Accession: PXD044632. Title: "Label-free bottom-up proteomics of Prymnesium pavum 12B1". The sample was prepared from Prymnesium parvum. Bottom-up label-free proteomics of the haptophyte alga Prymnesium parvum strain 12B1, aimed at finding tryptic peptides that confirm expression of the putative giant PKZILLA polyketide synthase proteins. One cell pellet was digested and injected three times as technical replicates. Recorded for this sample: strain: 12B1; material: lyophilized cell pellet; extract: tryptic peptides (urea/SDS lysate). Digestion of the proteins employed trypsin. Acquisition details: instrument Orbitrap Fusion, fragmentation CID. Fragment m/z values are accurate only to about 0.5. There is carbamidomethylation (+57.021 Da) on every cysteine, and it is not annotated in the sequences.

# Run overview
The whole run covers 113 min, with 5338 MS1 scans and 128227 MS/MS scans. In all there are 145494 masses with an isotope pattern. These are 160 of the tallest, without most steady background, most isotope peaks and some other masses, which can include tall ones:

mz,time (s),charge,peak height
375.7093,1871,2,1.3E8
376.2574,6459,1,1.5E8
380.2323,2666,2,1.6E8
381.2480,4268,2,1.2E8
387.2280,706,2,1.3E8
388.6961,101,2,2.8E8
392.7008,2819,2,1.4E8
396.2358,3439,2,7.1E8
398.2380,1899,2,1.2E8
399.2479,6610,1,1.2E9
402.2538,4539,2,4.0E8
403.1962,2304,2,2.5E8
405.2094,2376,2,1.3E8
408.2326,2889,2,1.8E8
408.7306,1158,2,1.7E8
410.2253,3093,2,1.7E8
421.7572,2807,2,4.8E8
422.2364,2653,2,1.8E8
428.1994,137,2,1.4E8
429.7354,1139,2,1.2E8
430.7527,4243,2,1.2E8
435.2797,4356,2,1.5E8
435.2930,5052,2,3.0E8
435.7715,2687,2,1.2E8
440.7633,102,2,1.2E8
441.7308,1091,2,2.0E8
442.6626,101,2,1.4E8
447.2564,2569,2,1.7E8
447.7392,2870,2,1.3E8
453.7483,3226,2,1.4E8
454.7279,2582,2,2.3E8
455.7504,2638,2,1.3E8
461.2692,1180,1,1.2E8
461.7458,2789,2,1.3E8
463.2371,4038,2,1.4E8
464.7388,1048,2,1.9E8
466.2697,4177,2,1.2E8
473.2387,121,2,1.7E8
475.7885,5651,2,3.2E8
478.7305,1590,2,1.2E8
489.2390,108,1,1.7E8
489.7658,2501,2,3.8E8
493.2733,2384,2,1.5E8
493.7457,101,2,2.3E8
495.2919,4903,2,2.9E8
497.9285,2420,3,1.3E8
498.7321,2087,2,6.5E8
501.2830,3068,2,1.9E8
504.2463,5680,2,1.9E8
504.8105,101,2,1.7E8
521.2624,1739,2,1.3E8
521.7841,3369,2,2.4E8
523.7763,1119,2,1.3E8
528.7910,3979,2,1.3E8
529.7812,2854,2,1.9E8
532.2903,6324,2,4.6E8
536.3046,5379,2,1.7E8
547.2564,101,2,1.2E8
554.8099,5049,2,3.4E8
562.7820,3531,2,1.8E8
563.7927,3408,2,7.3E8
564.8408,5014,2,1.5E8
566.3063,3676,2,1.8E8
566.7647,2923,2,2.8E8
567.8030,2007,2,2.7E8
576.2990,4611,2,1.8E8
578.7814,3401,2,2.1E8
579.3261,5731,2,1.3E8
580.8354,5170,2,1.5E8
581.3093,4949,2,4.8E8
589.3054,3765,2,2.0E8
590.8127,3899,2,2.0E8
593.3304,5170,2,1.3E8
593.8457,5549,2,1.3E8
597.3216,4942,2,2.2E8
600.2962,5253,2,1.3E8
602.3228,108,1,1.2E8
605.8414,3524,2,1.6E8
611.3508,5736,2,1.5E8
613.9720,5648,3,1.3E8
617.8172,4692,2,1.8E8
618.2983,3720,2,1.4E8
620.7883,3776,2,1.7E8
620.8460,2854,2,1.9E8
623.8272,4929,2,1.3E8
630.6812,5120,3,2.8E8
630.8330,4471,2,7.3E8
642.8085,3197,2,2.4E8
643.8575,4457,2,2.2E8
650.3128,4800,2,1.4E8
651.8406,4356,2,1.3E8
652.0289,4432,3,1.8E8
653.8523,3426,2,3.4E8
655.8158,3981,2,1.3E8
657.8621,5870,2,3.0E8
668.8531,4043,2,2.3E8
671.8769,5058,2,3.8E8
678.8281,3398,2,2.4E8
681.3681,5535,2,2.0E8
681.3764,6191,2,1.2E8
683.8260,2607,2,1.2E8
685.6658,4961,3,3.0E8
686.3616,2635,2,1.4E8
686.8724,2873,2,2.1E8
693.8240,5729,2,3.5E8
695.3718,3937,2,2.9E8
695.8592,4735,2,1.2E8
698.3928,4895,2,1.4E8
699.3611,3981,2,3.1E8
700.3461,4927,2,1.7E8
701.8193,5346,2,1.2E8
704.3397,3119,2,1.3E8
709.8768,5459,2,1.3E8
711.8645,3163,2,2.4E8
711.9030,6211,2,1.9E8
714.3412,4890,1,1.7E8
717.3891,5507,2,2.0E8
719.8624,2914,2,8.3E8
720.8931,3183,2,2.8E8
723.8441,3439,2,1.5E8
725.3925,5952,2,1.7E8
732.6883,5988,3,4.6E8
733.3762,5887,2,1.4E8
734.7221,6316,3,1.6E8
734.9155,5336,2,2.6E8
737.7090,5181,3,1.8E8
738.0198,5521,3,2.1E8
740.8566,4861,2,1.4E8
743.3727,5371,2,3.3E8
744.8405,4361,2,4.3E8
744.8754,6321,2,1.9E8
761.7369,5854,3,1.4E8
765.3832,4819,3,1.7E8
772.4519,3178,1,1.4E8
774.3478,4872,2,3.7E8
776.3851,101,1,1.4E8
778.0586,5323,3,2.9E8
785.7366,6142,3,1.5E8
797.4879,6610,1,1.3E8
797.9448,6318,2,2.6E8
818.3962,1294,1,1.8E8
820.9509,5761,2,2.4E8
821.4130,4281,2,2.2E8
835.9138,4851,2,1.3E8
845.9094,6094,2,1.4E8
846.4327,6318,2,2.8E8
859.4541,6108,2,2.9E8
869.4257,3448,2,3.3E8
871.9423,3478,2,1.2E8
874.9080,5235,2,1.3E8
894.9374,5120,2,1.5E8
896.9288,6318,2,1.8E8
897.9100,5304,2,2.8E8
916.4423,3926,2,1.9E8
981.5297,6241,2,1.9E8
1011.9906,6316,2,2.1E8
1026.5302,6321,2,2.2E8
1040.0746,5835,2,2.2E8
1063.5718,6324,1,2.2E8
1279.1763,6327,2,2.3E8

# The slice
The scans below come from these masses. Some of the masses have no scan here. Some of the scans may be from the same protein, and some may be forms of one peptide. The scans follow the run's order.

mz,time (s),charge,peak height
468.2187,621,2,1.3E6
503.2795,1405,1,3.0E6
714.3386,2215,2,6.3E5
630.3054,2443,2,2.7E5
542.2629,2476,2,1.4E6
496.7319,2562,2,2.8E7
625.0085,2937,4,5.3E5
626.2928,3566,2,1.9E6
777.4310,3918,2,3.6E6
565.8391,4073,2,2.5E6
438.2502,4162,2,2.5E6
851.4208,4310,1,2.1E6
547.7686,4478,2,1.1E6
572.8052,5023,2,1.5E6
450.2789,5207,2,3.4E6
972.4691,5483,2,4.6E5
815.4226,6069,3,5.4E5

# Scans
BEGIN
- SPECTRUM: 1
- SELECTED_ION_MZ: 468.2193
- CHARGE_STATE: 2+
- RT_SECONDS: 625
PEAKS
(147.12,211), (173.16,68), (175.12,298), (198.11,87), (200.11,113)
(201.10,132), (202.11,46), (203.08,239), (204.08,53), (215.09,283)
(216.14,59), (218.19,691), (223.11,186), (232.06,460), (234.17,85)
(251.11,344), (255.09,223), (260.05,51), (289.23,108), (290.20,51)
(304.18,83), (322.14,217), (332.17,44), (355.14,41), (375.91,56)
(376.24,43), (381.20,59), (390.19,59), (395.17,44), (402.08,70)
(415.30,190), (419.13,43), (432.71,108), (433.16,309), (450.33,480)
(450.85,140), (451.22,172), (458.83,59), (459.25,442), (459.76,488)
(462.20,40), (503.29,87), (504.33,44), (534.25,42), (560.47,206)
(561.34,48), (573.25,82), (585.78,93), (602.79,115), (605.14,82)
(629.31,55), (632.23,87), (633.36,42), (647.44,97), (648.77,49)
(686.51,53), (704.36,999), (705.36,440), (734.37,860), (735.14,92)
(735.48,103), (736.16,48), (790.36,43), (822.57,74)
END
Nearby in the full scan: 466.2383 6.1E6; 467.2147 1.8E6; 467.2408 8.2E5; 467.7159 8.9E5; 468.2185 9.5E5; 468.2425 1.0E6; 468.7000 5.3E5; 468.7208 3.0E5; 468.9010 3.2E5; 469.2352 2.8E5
What each peak is: 175.12 -> y1, 503.29 -> y4, 647.44 -> y6, 704.36 -> y7, 432.71 -> y8²⁺, 232.06 -> b2, 376.24 -> b4, 433.16 -> b5, 534.25 -> b6, 289.23 -> y2 or b3, 459.25 -> prec-H2O²⁺, 705.36 -> y7 M+1
Potential peptides:
1) ACGSGTLNR	very high

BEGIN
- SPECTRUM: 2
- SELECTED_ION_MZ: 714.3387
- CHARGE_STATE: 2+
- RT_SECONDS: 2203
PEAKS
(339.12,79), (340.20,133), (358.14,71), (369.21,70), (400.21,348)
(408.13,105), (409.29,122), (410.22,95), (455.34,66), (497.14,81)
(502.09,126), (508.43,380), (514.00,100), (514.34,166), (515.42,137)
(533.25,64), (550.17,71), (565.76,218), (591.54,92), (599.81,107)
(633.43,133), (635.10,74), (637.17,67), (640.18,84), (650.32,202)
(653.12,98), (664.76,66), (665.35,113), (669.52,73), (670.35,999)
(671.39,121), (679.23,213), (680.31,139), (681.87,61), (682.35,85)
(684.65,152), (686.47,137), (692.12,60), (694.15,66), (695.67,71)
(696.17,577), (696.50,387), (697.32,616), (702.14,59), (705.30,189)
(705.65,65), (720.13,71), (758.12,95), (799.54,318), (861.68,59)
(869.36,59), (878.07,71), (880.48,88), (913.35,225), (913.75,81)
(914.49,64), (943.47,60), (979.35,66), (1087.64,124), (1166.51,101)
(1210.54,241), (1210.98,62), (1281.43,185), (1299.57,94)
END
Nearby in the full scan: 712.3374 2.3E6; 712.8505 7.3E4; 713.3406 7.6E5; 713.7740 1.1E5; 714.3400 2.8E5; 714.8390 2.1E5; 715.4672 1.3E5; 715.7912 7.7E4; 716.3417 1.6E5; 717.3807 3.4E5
What each peak is: 799.54 -> y7, 400.21 -> y7²⁺, 508.43 -> y9²⁺, 565.76 -> y10²⁺, 514.34 -> b5, 913.35 -> b8, 1210.54 -> b11, 1281.43 -> b12, 1299.57 -> y12-NH3, 497.14 -> b5-NH3, 705.30 -> prec-H2O²⁺
Potential peptides:
1) (-17.03)-QADDTDQRPSLAK	very high

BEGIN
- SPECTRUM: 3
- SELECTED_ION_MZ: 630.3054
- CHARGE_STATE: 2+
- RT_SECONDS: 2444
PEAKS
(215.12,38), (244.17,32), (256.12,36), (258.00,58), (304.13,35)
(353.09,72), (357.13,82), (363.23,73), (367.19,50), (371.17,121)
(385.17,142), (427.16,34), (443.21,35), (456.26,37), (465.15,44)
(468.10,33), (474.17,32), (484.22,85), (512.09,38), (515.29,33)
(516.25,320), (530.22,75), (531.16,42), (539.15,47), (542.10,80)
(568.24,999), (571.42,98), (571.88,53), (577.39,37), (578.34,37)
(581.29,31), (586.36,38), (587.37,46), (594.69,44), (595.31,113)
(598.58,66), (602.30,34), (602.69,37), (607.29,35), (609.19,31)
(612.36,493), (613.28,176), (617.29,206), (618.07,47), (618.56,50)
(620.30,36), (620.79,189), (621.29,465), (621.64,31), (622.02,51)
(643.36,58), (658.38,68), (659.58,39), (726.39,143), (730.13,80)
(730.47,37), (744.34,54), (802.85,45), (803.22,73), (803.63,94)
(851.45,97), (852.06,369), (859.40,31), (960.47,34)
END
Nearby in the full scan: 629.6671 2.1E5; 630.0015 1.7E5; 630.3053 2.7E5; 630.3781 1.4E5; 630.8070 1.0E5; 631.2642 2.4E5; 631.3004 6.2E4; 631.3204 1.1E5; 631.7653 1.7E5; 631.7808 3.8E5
What each peak is: 304.13 -> y2, 516.25 -> y4, 617.29 -> y5, 730.13 -> y6, 859.40 -> y7, 960.47 -> y8, 530.22 -> b5, 643.36 -> b6, 744.34 -> b7, 726.39 -> b7-H2O, 621.29 -> prec-H2O²⁺
Potential peptides:
1) VAETELTPDER	very high

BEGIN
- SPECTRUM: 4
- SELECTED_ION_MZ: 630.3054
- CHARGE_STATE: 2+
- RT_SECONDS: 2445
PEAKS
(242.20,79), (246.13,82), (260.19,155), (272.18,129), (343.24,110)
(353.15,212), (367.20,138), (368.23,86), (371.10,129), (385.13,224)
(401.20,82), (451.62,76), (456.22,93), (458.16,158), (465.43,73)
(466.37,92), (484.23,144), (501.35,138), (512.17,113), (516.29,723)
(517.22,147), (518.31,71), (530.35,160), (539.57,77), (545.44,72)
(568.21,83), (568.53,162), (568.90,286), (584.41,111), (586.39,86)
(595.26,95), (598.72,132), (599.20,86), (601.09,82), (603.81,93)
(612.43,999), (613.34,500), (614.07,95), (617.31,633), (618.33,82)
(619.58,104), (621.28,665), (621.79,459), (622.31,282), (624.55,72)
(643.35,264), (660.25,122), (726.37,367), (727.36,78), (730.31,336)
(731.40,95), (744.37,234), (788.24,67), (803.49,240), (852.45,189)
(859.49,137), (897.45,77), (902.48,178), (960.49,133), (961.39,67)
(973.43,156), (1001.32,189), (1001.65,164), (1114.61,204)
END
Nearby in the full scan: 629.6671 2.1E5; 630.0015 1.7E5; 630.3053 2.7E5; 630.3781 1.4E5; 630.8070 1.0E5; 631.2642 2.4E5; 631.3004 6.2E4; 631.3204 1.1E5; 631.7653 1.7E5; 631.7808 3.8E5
The same precursor as scan 3 and at about the same time. Shared peaks include that scan's b5, b6, b7, y4, y5, y6, y7 and y8.
What each peak is: 516.29 -> y4, 617.31 -> y5, 730.31 -> y6, 859.49 -> y7, 960.49 -> y8, 545.44 -> y9²⁺, 401.20 -> b4, 530.35 -> b5, 643.35 -> b6, 744.37 -> b7, 512.17 -> b5-H2O, 726.37 -> b7-H2O, 272.18 -> a3, 621.28 -> prec-H2O²⁺, 517.22 -> y4 M+1, 618.33 -> y5 M+1, 727.36 -> b7-H2O M+1, 731.40 -> y6 M+1, 961.39 -> y8 M+1
Potential peptides:
1) VAETELTPDER	very high

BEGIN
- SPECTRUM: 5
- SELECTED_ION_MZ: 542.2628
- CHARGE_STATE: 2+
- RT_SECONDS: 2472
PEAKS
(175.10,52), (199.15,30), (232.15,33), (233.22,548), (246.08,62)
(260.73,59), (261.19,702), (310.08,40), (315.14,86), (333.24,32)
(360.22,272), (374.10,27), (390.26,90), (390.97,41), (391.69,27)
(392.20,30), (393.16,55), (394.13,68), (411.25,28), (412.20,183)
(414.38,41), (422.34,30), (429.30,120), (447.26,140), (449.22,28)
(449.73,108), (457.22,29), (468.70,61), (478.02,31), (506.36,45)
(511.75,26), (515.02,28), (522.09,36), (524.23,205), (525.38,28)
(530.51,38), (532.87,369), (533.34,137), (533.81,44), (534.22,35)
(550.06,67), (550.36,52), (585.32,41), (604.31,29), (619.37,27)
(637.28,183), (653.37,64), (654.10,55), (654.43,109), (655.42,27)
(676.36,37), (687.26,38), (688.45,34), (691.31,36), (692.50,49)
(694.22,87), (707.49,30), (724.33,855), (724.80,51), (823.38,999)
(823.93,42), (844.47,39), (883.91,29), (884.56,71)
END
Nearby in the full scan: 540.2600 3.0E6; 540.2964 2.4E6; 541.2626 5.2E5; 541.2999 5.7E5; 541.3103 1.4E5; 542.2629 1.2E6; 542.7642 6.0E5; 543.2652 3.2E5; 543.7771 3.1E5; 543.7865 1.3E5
What each peak is: 175.10 -> y1, 246.08 -> y2, 333.24 -> y3, 390.26 -> y4, 637.28 -> y6, 724.33 -> y7, 823.38 -> y8, 412.20 -> y8²⁺, 261.19 -> b2, 360.22 -> b3, 447.26 -> b4, 694.22 -> b6, 315.14 -> y3-H2O, 429.30 -> b4-H2O, 676.36 -> b6-H2O, 233.22 -> a2, 532.87 -> prec-H2O²⁺
Potential peptides:
1) FLVSSCGSAR	very high

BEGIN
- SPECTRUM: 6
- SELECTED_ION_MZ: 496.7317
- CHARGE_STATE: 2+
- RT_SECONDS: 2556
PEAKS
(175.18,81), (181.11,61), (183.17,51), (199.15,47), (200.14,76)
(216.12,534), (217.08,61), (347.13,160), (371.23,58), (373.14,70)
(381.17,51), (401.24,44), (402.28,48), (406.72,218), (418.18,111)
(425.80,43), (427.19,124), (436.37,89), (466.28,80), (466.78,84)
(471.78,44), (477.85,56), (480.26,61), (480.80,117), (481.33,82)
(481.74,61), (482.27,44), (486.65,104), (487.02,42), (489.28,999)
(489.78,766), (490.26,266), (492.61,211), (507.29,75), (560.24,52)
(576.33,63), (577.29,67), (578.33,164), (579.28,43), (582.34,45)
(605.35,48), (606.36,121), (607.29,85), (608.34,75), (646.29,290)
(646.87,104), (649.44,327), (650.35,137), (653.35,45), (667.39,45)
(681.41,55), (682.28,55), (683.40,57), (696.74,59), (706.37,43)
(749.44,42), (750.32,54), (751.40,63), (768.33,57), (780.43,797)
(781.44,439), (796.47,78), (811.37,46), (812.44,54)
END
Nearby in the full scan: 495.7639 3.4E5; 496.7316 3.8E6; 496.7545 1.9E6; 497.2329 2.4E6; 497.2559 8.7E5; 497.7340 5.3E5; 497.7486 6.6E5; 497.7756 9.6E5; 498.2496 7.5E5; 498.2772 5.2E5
What each peak is: no ion series assigned
Potential peptides: no peptide assigned

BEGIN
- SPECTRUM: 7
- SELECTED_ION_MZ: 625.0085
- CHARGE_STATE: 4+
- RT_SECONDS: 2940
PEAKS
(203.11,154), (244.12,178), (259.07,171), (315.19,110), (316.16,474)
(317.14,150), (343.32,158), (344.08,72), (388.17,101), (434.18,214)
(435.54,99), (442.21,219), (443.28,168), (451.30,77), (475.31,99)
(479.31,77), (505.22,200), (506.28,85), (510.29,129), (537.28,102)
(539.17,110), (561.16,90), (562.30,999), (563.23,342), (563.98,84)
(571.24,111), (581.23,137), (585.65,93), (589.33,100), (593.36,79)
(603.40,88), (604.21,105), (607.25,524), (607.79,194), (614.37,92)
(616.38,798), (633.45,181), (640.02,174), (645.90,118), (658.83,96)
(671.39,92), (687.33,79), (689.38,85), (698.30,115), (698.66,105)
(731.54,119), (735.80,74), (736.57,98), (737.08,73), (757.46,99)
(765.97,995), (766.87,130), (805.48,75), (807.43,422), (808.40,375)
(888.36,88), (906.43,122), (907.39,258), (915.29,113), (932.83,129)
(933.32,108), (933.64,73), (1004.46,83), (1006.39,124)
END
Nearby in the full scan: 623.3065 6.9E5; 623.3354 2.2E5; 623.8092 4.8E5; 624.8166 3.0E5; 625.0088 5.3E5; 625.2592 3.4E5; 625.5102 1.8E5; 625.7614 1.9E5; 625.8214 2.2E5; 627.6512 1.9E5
What each peak is: 434.18 -> y3, 505.22 -> y4, 562.30 -> y5, 805.48 -> y15²⁺, 765.97 -> y21³⁺, 203.11 -> b2, 888.36 -> b8, 932.83 -> b17²⁺, 1004.46 -> y9-NH3, 589.33 -> b11-H2O²⁺, 506.28 -> y4 M+1, 563.23 -> y5 M+1
Potential peptides:
1) SDSDCAHDPPLSHGVCEAGACVR	high

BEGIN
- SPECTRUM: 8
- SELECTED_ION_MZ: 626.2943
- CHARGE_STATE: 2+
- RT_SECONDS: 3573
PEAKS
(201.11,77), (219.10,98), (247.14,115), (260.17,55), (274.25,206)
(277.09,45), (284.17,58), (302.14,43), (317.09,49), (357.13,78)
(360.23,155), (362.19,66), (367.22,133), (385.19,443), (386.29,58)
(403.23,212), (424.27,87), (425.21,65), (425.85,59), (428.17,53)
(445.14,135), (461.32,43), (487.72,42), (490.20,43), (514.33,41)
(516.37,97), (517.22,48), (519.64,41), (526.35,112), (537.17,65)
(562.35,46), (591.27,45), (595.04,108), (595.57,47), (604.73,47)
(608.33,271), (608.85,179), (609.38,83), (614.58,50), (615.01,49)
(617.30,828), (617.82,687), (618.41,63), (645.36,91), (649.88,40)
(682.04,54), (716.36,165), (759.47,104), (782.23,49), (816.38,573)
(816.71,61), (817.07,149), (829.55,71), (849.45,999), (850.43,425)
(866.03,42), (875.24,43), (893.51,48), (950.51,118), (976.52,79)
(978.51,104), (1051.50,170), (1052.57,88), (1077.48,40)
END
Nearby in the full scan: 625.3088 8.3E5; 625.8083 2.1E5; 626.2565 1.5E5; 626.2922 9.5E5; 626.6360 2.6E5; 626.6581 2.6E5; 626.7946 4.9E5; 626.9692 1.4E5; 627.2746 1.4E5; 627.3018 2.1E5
What each peak is: 274.25 -> y2, 490.20 -> y4, 849.45 -> y7, 950.51 -> y8, 1051.50 -> y9, 526.35 -> y9²⁺, 201.11 -> b2, 302.14 -> b3, 403.23 -> b4, 978.51 -> b9, 1077.48 -> b10, 284.17 -> b3-H2O, 385.19 -> b4-H2O, 617.30 -> prec-H2O²⁺, 386.29 -> b4-H2O M+1, 850.43 -> y7 M+1, 1052.57 -> y9 M+1
Potential peptides:
1) AETTPDFTDVR	high

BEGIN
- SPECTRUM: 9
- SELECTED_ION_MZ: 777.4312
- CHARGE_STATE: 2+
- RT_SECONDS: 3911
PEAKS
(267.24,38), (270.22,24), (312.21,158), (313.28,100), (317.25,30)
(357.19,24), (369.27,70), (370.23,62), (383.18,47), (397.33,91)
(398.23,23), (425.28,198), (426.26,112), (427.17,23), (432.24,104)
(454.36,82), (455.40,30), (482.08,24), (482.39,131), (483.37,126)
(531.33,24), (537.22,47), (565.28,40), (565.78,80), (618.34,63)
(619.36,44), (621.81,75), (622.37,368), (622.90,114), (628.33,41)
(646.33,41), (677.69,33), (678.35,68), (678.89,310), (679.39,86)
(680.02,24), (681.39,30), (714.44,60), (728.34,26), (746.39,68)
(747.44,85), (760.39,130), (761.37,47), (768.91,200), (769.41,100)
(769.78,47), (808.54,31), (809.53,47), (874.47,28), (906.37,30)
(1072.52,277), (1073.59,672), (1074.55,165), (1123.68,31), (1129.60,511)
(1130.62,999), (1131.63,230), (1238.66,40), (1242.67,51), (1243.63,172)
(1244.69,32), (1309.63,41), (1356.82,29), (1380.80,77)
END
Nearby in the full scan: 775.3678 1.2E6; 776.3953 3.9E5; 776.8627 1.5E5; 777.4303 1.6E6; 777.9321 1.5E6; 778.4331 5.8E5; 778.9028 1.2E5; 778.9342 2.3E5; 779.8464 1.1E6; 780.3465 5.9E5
What each peak is: 317.25 -> y3, 432.24 -> y4, 531.33 -> y5, 618.34 -> y6, 746.39 -> y7, 874.47 -> y8, 1072.52 -> y10, 1129.60 -> y11, 565.28 -> y11²⁺, 1242.67 -> y12, 621.81 -> y12²⁺, 678.35 -> y13²⁺, 312.21 -> b3, 425.28 -> b4, 482.39 -> b5, 808.54 -> b8, 728.34 -> y7-H2O, 397.33 -> a4, 454.36 -> a5, 769.41 -> prec-NH3²⁺
Potential peptides:
1) VVIIGPTQQSVDAAR	very high

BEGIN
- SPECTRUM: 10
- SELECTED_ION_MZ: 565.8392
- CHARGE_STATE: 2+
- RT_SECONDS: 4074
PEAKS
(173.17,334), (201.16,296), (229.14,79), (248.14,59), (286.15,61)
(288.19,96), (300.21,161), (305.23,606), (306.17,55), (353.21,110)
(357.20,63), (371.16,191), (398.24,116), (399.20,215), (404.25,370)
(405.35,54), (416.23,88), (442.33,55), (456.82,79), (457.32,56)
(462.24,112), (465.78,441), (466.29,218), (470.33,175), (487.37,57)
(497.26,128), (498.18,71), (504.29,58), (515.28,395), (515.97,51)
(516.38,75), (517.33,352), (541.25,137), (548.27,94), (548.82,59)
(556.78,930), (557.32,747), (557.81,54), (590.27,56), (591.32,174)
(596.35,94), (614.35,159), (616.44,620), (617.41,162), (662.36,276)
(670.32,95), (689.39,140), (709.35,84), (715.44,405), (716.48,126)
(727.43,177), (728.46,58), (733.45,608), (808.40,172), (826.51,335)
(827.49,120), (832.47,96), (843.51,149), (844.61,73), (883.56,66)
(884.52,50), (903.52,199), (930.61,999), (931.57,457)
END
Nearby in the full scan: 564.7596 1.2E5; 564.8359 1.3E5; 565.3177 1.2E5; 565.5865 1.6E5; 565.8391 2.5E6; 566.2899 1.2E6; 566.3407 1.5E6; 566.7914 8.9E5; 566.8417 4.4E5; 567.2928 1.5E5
What each peak is: 248.14 -> y2, 305.23 -> y3, 404.25 -> y4, 517.33 -> y5, 616.44 -> y6, 715.44 -> y7, 843.51 -> y8, 930.61 -> y9, 465.78 -> y9²⁺, 201.16 -> b2, 288.19 -> b3, 416.23 -> b4, 515.28 -> b5, 614.35 -> b6, 727.43 -> b7, 826.51 -> b8, 883.56 -> b9, 456.82 -> y9-H2O²⁺, 398.24 -> b4-H2O, 399.20 -> b4-NH3, 497.26 -> b5-H2O, 596.35 -> b6-H2O, 709.35 -> b7-H2O, 808.40 -> b8-H2O, 173.17 -> a2, 487.37 -> a5, 556.78 -> prec-H2O²⁺, 405.35 -> y4 M+1, 617.41 -> y6 M+1, 716.48 -> y7 M+1, 728.46 -> b7 M+1, 827.49 -> b8 M+1, 844.61 -> y8 M+1, 931.57 -> y9 M+1
Potential peptides:
1) SLSQVVLVGTK	very high

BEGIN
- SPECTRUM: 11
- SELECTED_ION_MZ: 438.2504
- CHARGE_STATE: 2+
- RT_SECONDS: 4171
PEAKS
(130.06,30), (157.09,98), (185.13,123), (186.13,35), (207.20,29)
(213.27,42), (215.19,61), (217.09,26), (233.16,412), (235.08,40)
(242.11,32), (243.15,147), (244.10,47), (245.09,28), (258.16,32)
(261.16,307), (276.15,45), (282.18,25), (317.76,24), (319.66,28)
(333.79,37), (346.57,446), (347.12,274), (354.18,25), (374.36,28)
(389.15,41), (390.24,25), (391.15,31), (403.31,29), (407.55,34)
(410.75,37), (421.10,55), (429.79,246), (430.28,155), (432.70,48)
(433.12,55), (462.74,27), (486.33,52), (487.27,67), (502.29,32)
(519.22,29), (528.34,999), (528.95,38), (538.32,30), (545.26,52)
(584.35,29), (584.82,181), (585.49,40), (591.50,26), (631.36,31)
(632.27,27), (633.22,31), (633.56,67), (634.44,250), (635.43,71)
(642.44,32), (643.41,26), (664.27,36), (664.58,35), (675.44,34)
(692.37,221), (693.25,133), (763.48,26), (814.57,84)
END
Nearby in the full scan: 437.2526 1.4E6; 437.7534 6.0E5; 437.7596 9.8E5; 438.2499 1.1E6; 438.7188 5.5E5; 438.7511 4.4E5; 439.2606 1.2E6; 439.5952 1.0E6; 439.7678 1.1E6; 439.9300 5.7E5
What each peak is: 276.15 -> y2, 389.15 -> y3, 486.33 -> y4, 243.15 -> b2, 487.27 -> b4, 157.09 -> y1-H2O, 258.16 -> y2-H2O, 215.19 -> a2
Potential peptides:
1) IEFPITR	high

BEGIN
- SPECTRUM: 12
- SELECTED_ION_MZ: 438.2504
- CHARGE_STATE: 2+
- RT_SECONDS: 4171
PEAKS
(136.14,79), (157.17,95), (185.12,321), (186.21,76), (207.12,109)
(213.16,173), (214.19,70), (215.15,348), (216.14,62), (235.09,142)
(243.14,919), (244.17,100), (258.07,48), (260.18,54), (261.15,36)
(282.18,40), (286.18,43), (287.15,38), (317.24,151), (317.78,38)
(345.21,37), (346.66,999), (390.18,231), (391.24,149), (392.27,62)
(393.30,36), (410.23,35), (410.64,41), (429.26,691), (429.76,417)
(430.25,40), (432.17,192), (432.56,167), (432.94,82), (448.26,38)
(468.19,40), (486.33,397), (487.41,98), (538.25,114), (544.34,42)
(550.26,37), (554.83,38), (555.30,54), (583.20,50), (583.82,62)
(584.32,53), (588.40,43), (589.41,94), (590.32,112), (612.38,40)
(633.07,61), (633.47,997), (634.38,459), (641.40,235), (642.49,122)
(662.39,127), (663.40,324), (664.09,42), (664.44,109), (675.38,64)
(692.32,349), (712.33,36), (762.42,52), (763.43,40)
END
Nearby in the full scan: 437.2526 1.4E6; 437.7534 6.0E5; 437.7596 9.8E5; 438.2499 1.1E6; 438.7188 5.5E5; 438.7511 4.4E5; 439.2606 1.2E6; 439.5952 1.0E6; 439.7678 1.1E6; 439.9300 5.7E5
What each peak is: 486.33 -> y4, 633.47 -> y5, 317.24 -> y5²⁺, 762.42 -> y6, 243.14 -> b2, 390.18 -> b3, 157.17 -> y1-H2O, 215.15 -> a2, 429.26 -> prec-H2O²⁺, 634.38 -> y5 M+1
Potential peptides:
1) IEFPITR	high

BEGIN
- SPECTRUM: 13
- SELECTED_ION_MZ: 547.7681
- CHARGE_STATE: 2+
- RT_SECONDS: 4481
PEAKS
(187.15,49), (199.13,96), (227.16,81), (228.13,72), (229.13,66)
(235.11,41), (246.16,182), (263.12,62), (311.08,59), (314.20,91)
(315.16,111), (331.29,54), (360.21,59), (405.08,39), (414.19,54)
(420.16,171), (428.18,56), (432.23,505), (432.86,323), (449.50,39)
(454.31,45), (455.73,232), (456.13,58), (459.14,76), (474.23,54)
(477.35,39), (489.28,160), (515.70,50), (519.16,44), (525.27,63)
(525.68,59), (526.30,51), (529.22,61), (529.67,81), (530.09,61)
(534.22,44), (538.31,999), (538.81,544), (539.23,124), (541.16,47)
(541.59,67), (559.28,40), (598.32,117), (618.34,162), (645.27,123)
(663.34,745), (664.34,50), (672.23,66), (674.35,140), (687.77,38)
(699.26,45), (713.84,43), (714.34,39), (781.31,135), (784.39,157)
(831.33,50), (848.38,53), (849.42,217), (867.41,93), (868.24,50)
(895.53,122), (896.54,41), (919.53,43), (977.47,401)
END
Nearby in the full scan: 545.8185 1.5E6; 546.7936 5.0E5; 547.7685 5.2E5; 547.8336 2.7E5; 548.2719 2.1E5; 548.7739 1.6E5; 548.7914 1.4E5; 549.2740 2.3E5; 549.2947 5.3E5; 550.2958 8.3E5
What each peak is: 246.16 -> y2, 432.23 -> y4, 618.34 -> y6, 781.31 -> y7, 227.16 -> b2, 314.20 -> b3, 477.35 -> b4, 534.22 -> b5, 663.34 -> b6, 849.42 -> b8, 977.47 -> b9, 414.19 -> y4-H2O, 645.27 -> b6-H2O, 831.33 -> b8-H2O, 199.13 -> a2, 538.31 -> prec-H2O²⁺, 664.34 -> b6 M+1
Potential peptides:
1) LLSYGEGEQV	very high

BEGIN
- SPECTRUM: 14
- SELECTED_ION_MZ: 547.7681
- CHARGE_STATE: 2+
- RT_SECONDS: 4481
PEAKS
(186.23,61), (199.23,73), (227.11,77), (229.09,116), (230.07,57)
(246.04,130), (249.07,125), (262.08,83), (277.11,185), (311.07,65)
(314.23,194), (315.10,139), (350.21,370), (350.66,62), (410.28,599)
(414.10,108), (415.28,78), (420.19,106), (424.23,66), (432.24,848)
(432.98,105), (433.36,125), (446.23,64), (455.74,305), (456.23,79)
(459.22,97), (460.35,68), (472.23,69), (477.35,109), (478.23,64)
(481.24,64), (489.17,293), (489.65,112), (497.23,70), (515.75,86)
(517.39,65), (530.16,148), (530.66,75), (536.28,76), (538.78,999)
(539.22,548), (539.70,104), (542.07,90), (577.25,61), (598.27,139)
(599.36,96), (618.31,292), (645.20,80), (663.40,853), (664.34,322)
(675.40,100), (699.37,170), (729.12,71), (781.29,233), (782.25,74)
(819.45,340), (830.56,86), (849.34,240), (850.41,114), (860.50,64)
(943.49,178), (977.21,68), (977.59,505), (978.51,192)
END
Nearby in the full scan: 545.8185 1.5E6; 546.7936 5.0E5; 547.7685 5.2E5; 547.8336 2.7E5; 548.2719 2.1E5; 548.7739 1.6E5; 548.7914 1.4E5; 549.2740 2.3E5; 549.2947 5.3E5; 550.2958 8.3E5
The same precursor as scan 13 and at about the same time. Shared peaks include that scan's b4, b6, b8, b9, y2, y4, y6 and y7.
What each peak is: 246.04 -> y2, 432.24 -> y4, 618.31 -> y6, 781.29 -> y7, 227.11 -> b2, 314.23 -> b3, 477.35 -> b4, 663.40 -> b6, 849.34 -> b8, 977.59 -> b9, 229.09 -> y2-NH3, 459.22 -> b4-H2O, 645.20 -> b6-H2O, 199.23 -> a2, 538.78 -> prec-H2O²⁺, 664.34 -> b6 M+1, 782.25 -> y7 M+1, 850.41 -> b8 M+1, 978.51 -> b9 M+1
Potential peptides:
1) LLSYGEGEQV	very high

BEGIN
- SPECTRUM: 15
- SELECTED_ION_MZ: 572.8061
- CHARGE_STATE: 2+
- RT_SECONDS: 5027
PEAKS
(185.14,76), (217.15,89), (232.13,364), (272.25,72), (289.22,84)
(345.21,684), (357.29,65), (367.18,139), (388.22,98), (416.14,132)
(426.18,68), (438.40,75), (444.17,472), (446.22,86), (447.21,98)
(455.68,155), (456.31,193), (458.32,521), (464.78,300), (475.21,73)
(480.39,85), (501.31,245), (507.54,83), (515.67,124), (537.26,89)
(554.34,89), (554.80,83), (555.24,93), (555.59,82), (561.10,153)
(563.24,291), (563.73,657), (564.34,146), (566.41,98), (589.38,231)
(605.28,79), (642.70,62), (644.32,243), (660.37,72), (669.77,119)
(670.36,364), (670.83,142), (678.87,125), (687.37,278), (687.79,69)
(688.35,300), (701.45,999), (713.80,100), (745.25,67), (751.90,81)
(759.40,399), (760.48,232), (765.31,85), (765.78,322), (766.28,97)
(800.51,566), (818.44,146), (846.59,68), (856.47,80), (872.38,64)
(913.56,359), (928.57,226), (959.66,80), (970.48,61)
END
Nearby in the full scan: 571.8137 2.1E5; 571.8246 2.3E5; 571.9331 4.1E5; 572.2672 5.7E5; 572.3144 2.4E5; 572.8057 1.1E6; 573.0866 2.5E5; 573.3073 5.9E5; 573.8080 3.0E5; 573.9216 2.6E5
What each peak is: 232.13 -> y2, 458.32 -> y4, 644.32 -> y5, 701.45 -> y6, 800.51 -> y7, 928.57 -> y8, 464.78 -> y8²⁺, 217.15 -> b2, 444.17 -> b4, 501.31 -> b5, 687.37 -> b6, 913.56 -> b8, 970.48 -> b9, 426.18 -> b4-H2O, 670.36 -> b6-NH3, 345.21 -> y3 or b3, 563.73 -> prec-H2O²⁺
Potential peptides:
1) SEQVGWLIGR	very high

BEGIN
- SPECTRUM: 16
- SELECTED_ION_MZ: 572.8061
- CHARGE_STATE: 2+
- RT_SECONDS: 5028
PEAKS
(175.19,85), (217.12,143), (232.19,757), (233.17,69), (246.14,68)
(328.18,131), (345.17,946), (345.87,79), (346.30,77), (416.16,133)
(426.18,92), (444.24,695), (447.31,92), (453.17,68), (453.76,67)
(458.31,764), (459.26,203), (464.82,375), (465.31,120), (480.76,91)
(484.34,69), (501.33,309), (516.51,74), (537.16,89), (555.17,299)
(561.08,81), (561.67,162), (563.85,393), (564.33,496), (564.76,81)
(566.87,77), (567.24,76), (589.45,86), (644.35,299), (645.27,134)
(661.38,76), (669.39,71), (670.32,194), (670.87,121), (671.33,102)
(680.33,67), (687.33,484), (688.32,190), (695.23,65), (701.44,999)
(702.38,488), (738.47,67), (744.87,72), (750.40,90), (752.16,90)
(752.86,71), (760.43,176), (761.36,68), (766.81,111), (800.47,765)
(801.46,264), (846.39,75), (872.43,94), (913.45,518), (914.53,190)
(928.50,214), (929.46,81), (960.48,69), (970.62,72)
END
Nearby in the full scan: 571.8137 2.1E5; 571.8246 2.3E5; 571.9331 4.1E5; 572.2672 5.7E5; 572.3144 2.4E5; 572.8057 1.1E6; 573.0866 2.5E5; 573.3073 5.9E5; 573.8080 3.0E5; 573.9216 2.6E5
Same precursor as scan 15 and at about the same time. The peaks in common include that scan's b9, y2, y4, y5, y6, y7, y8 and y8²⁺.
What each peak is: 175.19 -> y1, 232.19 -> y2, 458.31 -> y4, 644.35 -> y5, 701.44 -> y6, 800.47 -> y7, 928.50 -> y8, 464.82 -> y8²⁺, 217.12 -> b2, 444.24 -> b4, 501.33 -> b5, 687.33 -> b6, 913.45 -> b8, 970.62 -> b9, 426.18 -> b4-H2O, 484.34 -> b5-NH3, 669.39 -> b6-H2O, 670.32 -> b6-NH3, 416.16 -> a4, 328.18 -> b3-NH3 or y3-NH3, 345.17 -> b3 or y3, 563.85 -> prec-H2O²⁺, 459.26 -> y4 M+1, 645.27 -> y5 M+1, 688.32 -> b6 M+1, 702.38 -> y6 M+1, 801.46 -> y7 M+1, 914.53 -> b8 M+1, 929.46 -> y8 M+1
Potential peptides:
1) SEQVGWLIGR	very high

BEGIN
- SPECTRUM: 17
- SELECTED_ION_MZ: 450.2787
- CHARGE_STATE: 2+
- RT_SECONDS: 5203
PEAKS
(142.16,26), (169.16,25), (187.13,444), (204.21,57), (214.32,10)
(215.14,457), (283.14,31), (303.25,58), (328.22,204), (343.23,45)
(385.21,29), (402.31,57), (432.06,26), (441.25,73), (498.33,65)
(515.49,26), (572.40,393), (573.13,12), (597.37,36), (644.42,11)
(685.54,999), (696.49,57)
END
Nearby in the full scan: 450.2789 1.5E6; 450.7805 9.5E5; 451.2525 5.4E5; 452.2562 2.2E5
What each peak is: 204.21 -> y2, 303.25 -> y3, 402.31 -> y4, 515.49 -> y5, 572.40 -> y6, 685.54 -> y7, 343.23 -> y7²⁺, 215.14 -> b2, 328.22 -> b3, 385.21 -> b4, 597.37 -> b6, 696.49 -> b7, 187.13 -> a2, 441.25 -> prec-H2O²⁺
Potential peptides:
1) DVLGLVVGK	very high

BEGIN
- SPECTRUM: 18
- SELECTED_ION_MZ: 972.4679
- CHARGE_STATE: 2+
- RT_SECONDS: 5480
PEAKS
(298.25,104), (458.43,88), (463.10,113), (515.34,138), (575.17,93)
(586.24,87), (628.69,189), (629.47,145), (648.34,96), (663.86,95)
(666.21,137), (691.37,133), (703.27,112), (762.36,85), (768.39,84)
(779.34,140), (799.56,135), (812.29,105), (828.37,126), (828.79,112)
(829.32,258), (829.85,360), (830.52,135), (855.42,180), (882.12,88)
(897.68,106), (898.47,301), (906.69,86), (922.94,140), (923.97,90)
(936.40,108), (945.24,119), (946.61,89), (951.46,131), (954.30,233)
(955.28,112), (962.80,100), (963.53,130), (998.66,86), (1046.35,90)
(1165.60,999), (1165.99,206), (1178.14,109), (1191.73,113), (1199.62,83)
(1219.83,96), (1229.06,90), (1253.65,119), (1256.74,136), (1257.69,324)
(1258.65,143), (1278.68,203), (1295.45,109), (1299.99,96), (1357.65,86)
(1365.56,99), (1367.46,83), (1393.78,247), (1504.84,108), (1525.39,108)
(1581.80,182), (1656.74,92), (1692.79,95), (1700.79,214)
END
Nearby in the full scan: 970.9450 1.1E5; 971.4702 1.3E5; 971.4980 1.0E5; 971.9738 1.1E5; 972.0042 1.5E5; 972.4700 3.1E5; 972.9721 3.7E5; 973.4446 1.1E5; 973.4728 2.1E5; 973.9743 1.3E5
What each peak is: 898.47 -> y8, 1165.60 -> y11, 1278.68 -> y12, 1393.78 -> y13, 1581.80 -> y15, 855.42 -> y16²⁺, 666.21 -> b6, 779.34 -> b7, 1700.79 -> b16, 1692.79 -> y16-NH3, 648.34 -> b6-H2O, 762.36 -> b7-NH3, 963.53 -> prec-H2O²⁺
Potential peptides:
1) YAQGMDLPAVDEDVPVPK	high

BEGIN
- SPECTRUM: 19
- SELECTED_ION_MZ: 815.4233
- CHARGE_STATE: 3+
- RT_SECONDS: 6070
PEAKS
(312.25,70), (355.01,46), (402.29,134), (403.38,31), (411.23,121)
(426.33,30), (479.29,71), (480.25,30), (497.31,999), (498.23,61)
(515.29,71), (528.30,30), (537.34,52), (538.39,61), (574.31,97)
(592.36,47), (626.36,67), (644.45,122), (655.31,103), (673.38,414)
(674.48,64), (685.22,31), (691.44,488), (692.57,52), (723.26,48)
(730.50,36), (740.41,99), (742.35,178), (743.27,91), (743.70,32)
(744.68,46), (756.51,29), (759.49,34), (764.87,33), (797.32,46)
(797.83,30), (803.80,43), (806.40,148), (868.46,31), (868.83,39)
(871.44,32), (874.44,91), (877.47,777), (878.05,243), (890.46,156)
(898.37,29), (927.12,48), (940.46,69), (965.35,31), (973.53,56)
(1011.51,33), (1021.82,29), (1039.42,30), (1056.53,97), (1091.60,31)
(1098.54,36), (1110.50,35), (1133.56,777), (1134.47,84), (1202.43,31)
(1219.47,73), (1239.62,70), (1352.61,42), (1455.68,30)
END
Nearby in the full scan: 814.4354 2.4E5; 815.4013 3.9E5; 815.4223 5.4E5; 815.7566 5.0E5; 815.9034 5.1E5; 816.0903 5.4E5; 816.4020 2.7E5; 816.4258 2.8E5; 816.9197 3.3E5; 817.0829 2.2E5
What each peak is: 402.29 -> y4, 515.29 -> y5, 644.45 -> y6, 764.87 -> y16²⁺, 877.47 -> y18²⁺, 927.12 -> y19²⁺, 1098.54 -> y22²⁺, 592.36 -> b5, 691.44 -> b6, 973.53 -> b9, 759.49 -> b15²⁺, 497.31 -> y5-H2O, 626.36 -> y6-H2O, 655.31 -> y13-H2O²⁺, 574.31 -> b5-H2O, 673.38 -> b6-H2O, 403.38 -> y4 M+1, 498.23 -> y5-H2O M+1, 674.48 -> b6-H2O M+1, 692.57 -> b6 M+1
Potential peptides:
1) TFELTVPQGSGSGQQLAVELPSAK	very high

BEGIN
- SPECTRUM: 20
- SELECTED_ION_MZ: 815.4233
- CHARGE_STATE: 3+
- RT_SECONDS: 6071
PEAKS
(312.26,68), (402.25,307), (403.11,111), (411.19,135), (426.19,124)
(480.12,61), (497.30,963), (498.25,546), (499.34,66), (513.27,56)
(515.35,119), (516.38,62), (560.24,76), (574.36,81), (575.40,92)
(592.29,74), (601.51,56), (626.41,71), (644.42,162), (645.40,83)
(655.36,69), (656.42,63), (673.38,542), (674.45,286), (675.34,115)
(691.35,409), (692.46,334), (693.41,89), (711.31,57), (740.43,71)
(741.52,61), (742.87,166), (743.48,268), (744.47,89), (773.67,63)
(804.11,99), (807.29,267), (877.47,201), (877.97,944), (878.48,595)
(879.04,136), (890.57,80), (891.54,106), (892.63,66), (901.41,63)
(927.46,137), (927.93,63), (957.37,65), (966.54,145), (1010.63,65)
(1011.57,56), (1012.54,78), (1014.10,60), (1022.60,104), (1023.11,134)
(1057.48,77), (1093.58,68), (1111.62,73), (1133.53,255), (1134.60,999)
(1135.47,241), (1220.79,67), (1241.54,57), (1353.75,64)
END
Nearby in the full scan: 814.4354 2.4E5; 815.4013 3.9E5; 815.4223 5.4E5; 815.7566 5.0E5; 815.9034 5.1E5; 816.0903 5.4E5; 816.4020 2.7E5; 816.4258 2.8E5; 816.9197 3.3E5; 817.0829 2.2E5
The same precursor as scan 19 and at about the same time. Recurring here: that scan's b5, b6, y4, y5, y6 and y18²⁺.
What each peak is: 402.25 -> y4, 515.35 -> y5, 644.42 -> y6, 743.48 -> y7, 877.47 -> y18²⁺, 592.29 -> b5, 691.35 -> b6, 497.30 -> y5-H2O, 626.41 -> y6-H2O, 655.36 -> y13-H2O²⁺, 574.36 -> b5-H2O, 673.38 -> b6-H2O, 927.46 -> y9 or y19²⁺, 403.11 -> y4 M+1, 645.40 -> y6 M+1, 674.45 -> b6-H2O M+1, 744.47 -> y7 M+1
Potential peptides:
1) TFELTVPQGSGSGQQLAVELPSAK	high

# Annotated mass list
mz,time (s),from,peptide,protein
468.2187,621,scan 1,ACGSGTLNR,K Homology domain-containing protein (A0AB34K2A1)
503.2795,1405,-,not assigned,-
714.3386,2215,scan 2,(-17.03)-QADDTDQRPSLAK,K Homology domain-containing protein (A0AB34K2A1)
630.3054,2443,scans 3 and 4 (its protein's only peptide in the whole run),VAETELTPDER,Methyltransferase type 11 domain-containing protein (A0AB34IVQ6) (rests on one peptide)
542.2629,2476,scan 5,FLVSSCGSAR,Uncharacterized protein (A0AB34JIE5)
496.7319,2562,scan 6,not assigned,-
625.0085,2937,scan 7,SDSDCAHDPPLSHGVCEAGACVR,Uncharacterized protein (A0AB34JIE5)
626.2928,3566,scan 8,AETTPDFTDVR,Uncharacterized protein (A0AB34JIE5)
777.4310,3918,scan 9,VVIIGPTQQSVDAAR,K Homology domain-containing protein (A0AB34K2A1)
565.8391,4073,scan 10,SLSQVVLVGTK,K Homology domain-containing protein (A0AB34K2A1)
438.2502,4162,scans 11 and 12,IEFPITR,K Homology domain-containing protein (A0AB34K2A1)
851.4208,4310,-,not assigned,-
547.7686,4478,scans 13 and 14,LLSYGEGEQV,Uncharacterized protein (A0AB34JIE5)
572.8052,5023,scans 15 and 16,SEQVGWLIGR,K Homology domain-containing protein (A0AB34K2A1)
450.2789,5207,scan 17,DVLGLVVGK,K Homology domain-containing protein (A0AB34K2A1)
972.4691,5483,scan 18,YAQGMDLPAVDEDVPVPK,Uncharacterized protein (A0AB34JJ19)
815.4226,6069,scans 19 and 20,TFELTVPQGSGSGQQLAVELPSAK,Uncharacterized protein (A0AB34JJ19)

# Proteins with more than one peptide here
- Scans 1, 2, 9, 10, 11, 12, 15, 16 and 17: 7 peptides of K Homology domain-containing protein (AB1Y20_015975, A0AB34K2A1). These scans cover residues 310-318, 419-434, 460-474, 488-497, 519-529 and 613-625 of its 793 residues.
- Scans 5, 7, 8, 13 and 14: 4 peptides of Uncharacterized protein (AB1Y20_022113, A0AB34JIE5). These scans cover residues 117-139, 283-292, 336-346 and 363-372 of its 372 residues.
- Scans 18, 19 and 20: 2 peptides of Uncharacterized protein (AB1Y20_022461, A0AB34JJ19). These scans cover residues 106-129 and 169-186 of its 291 residues.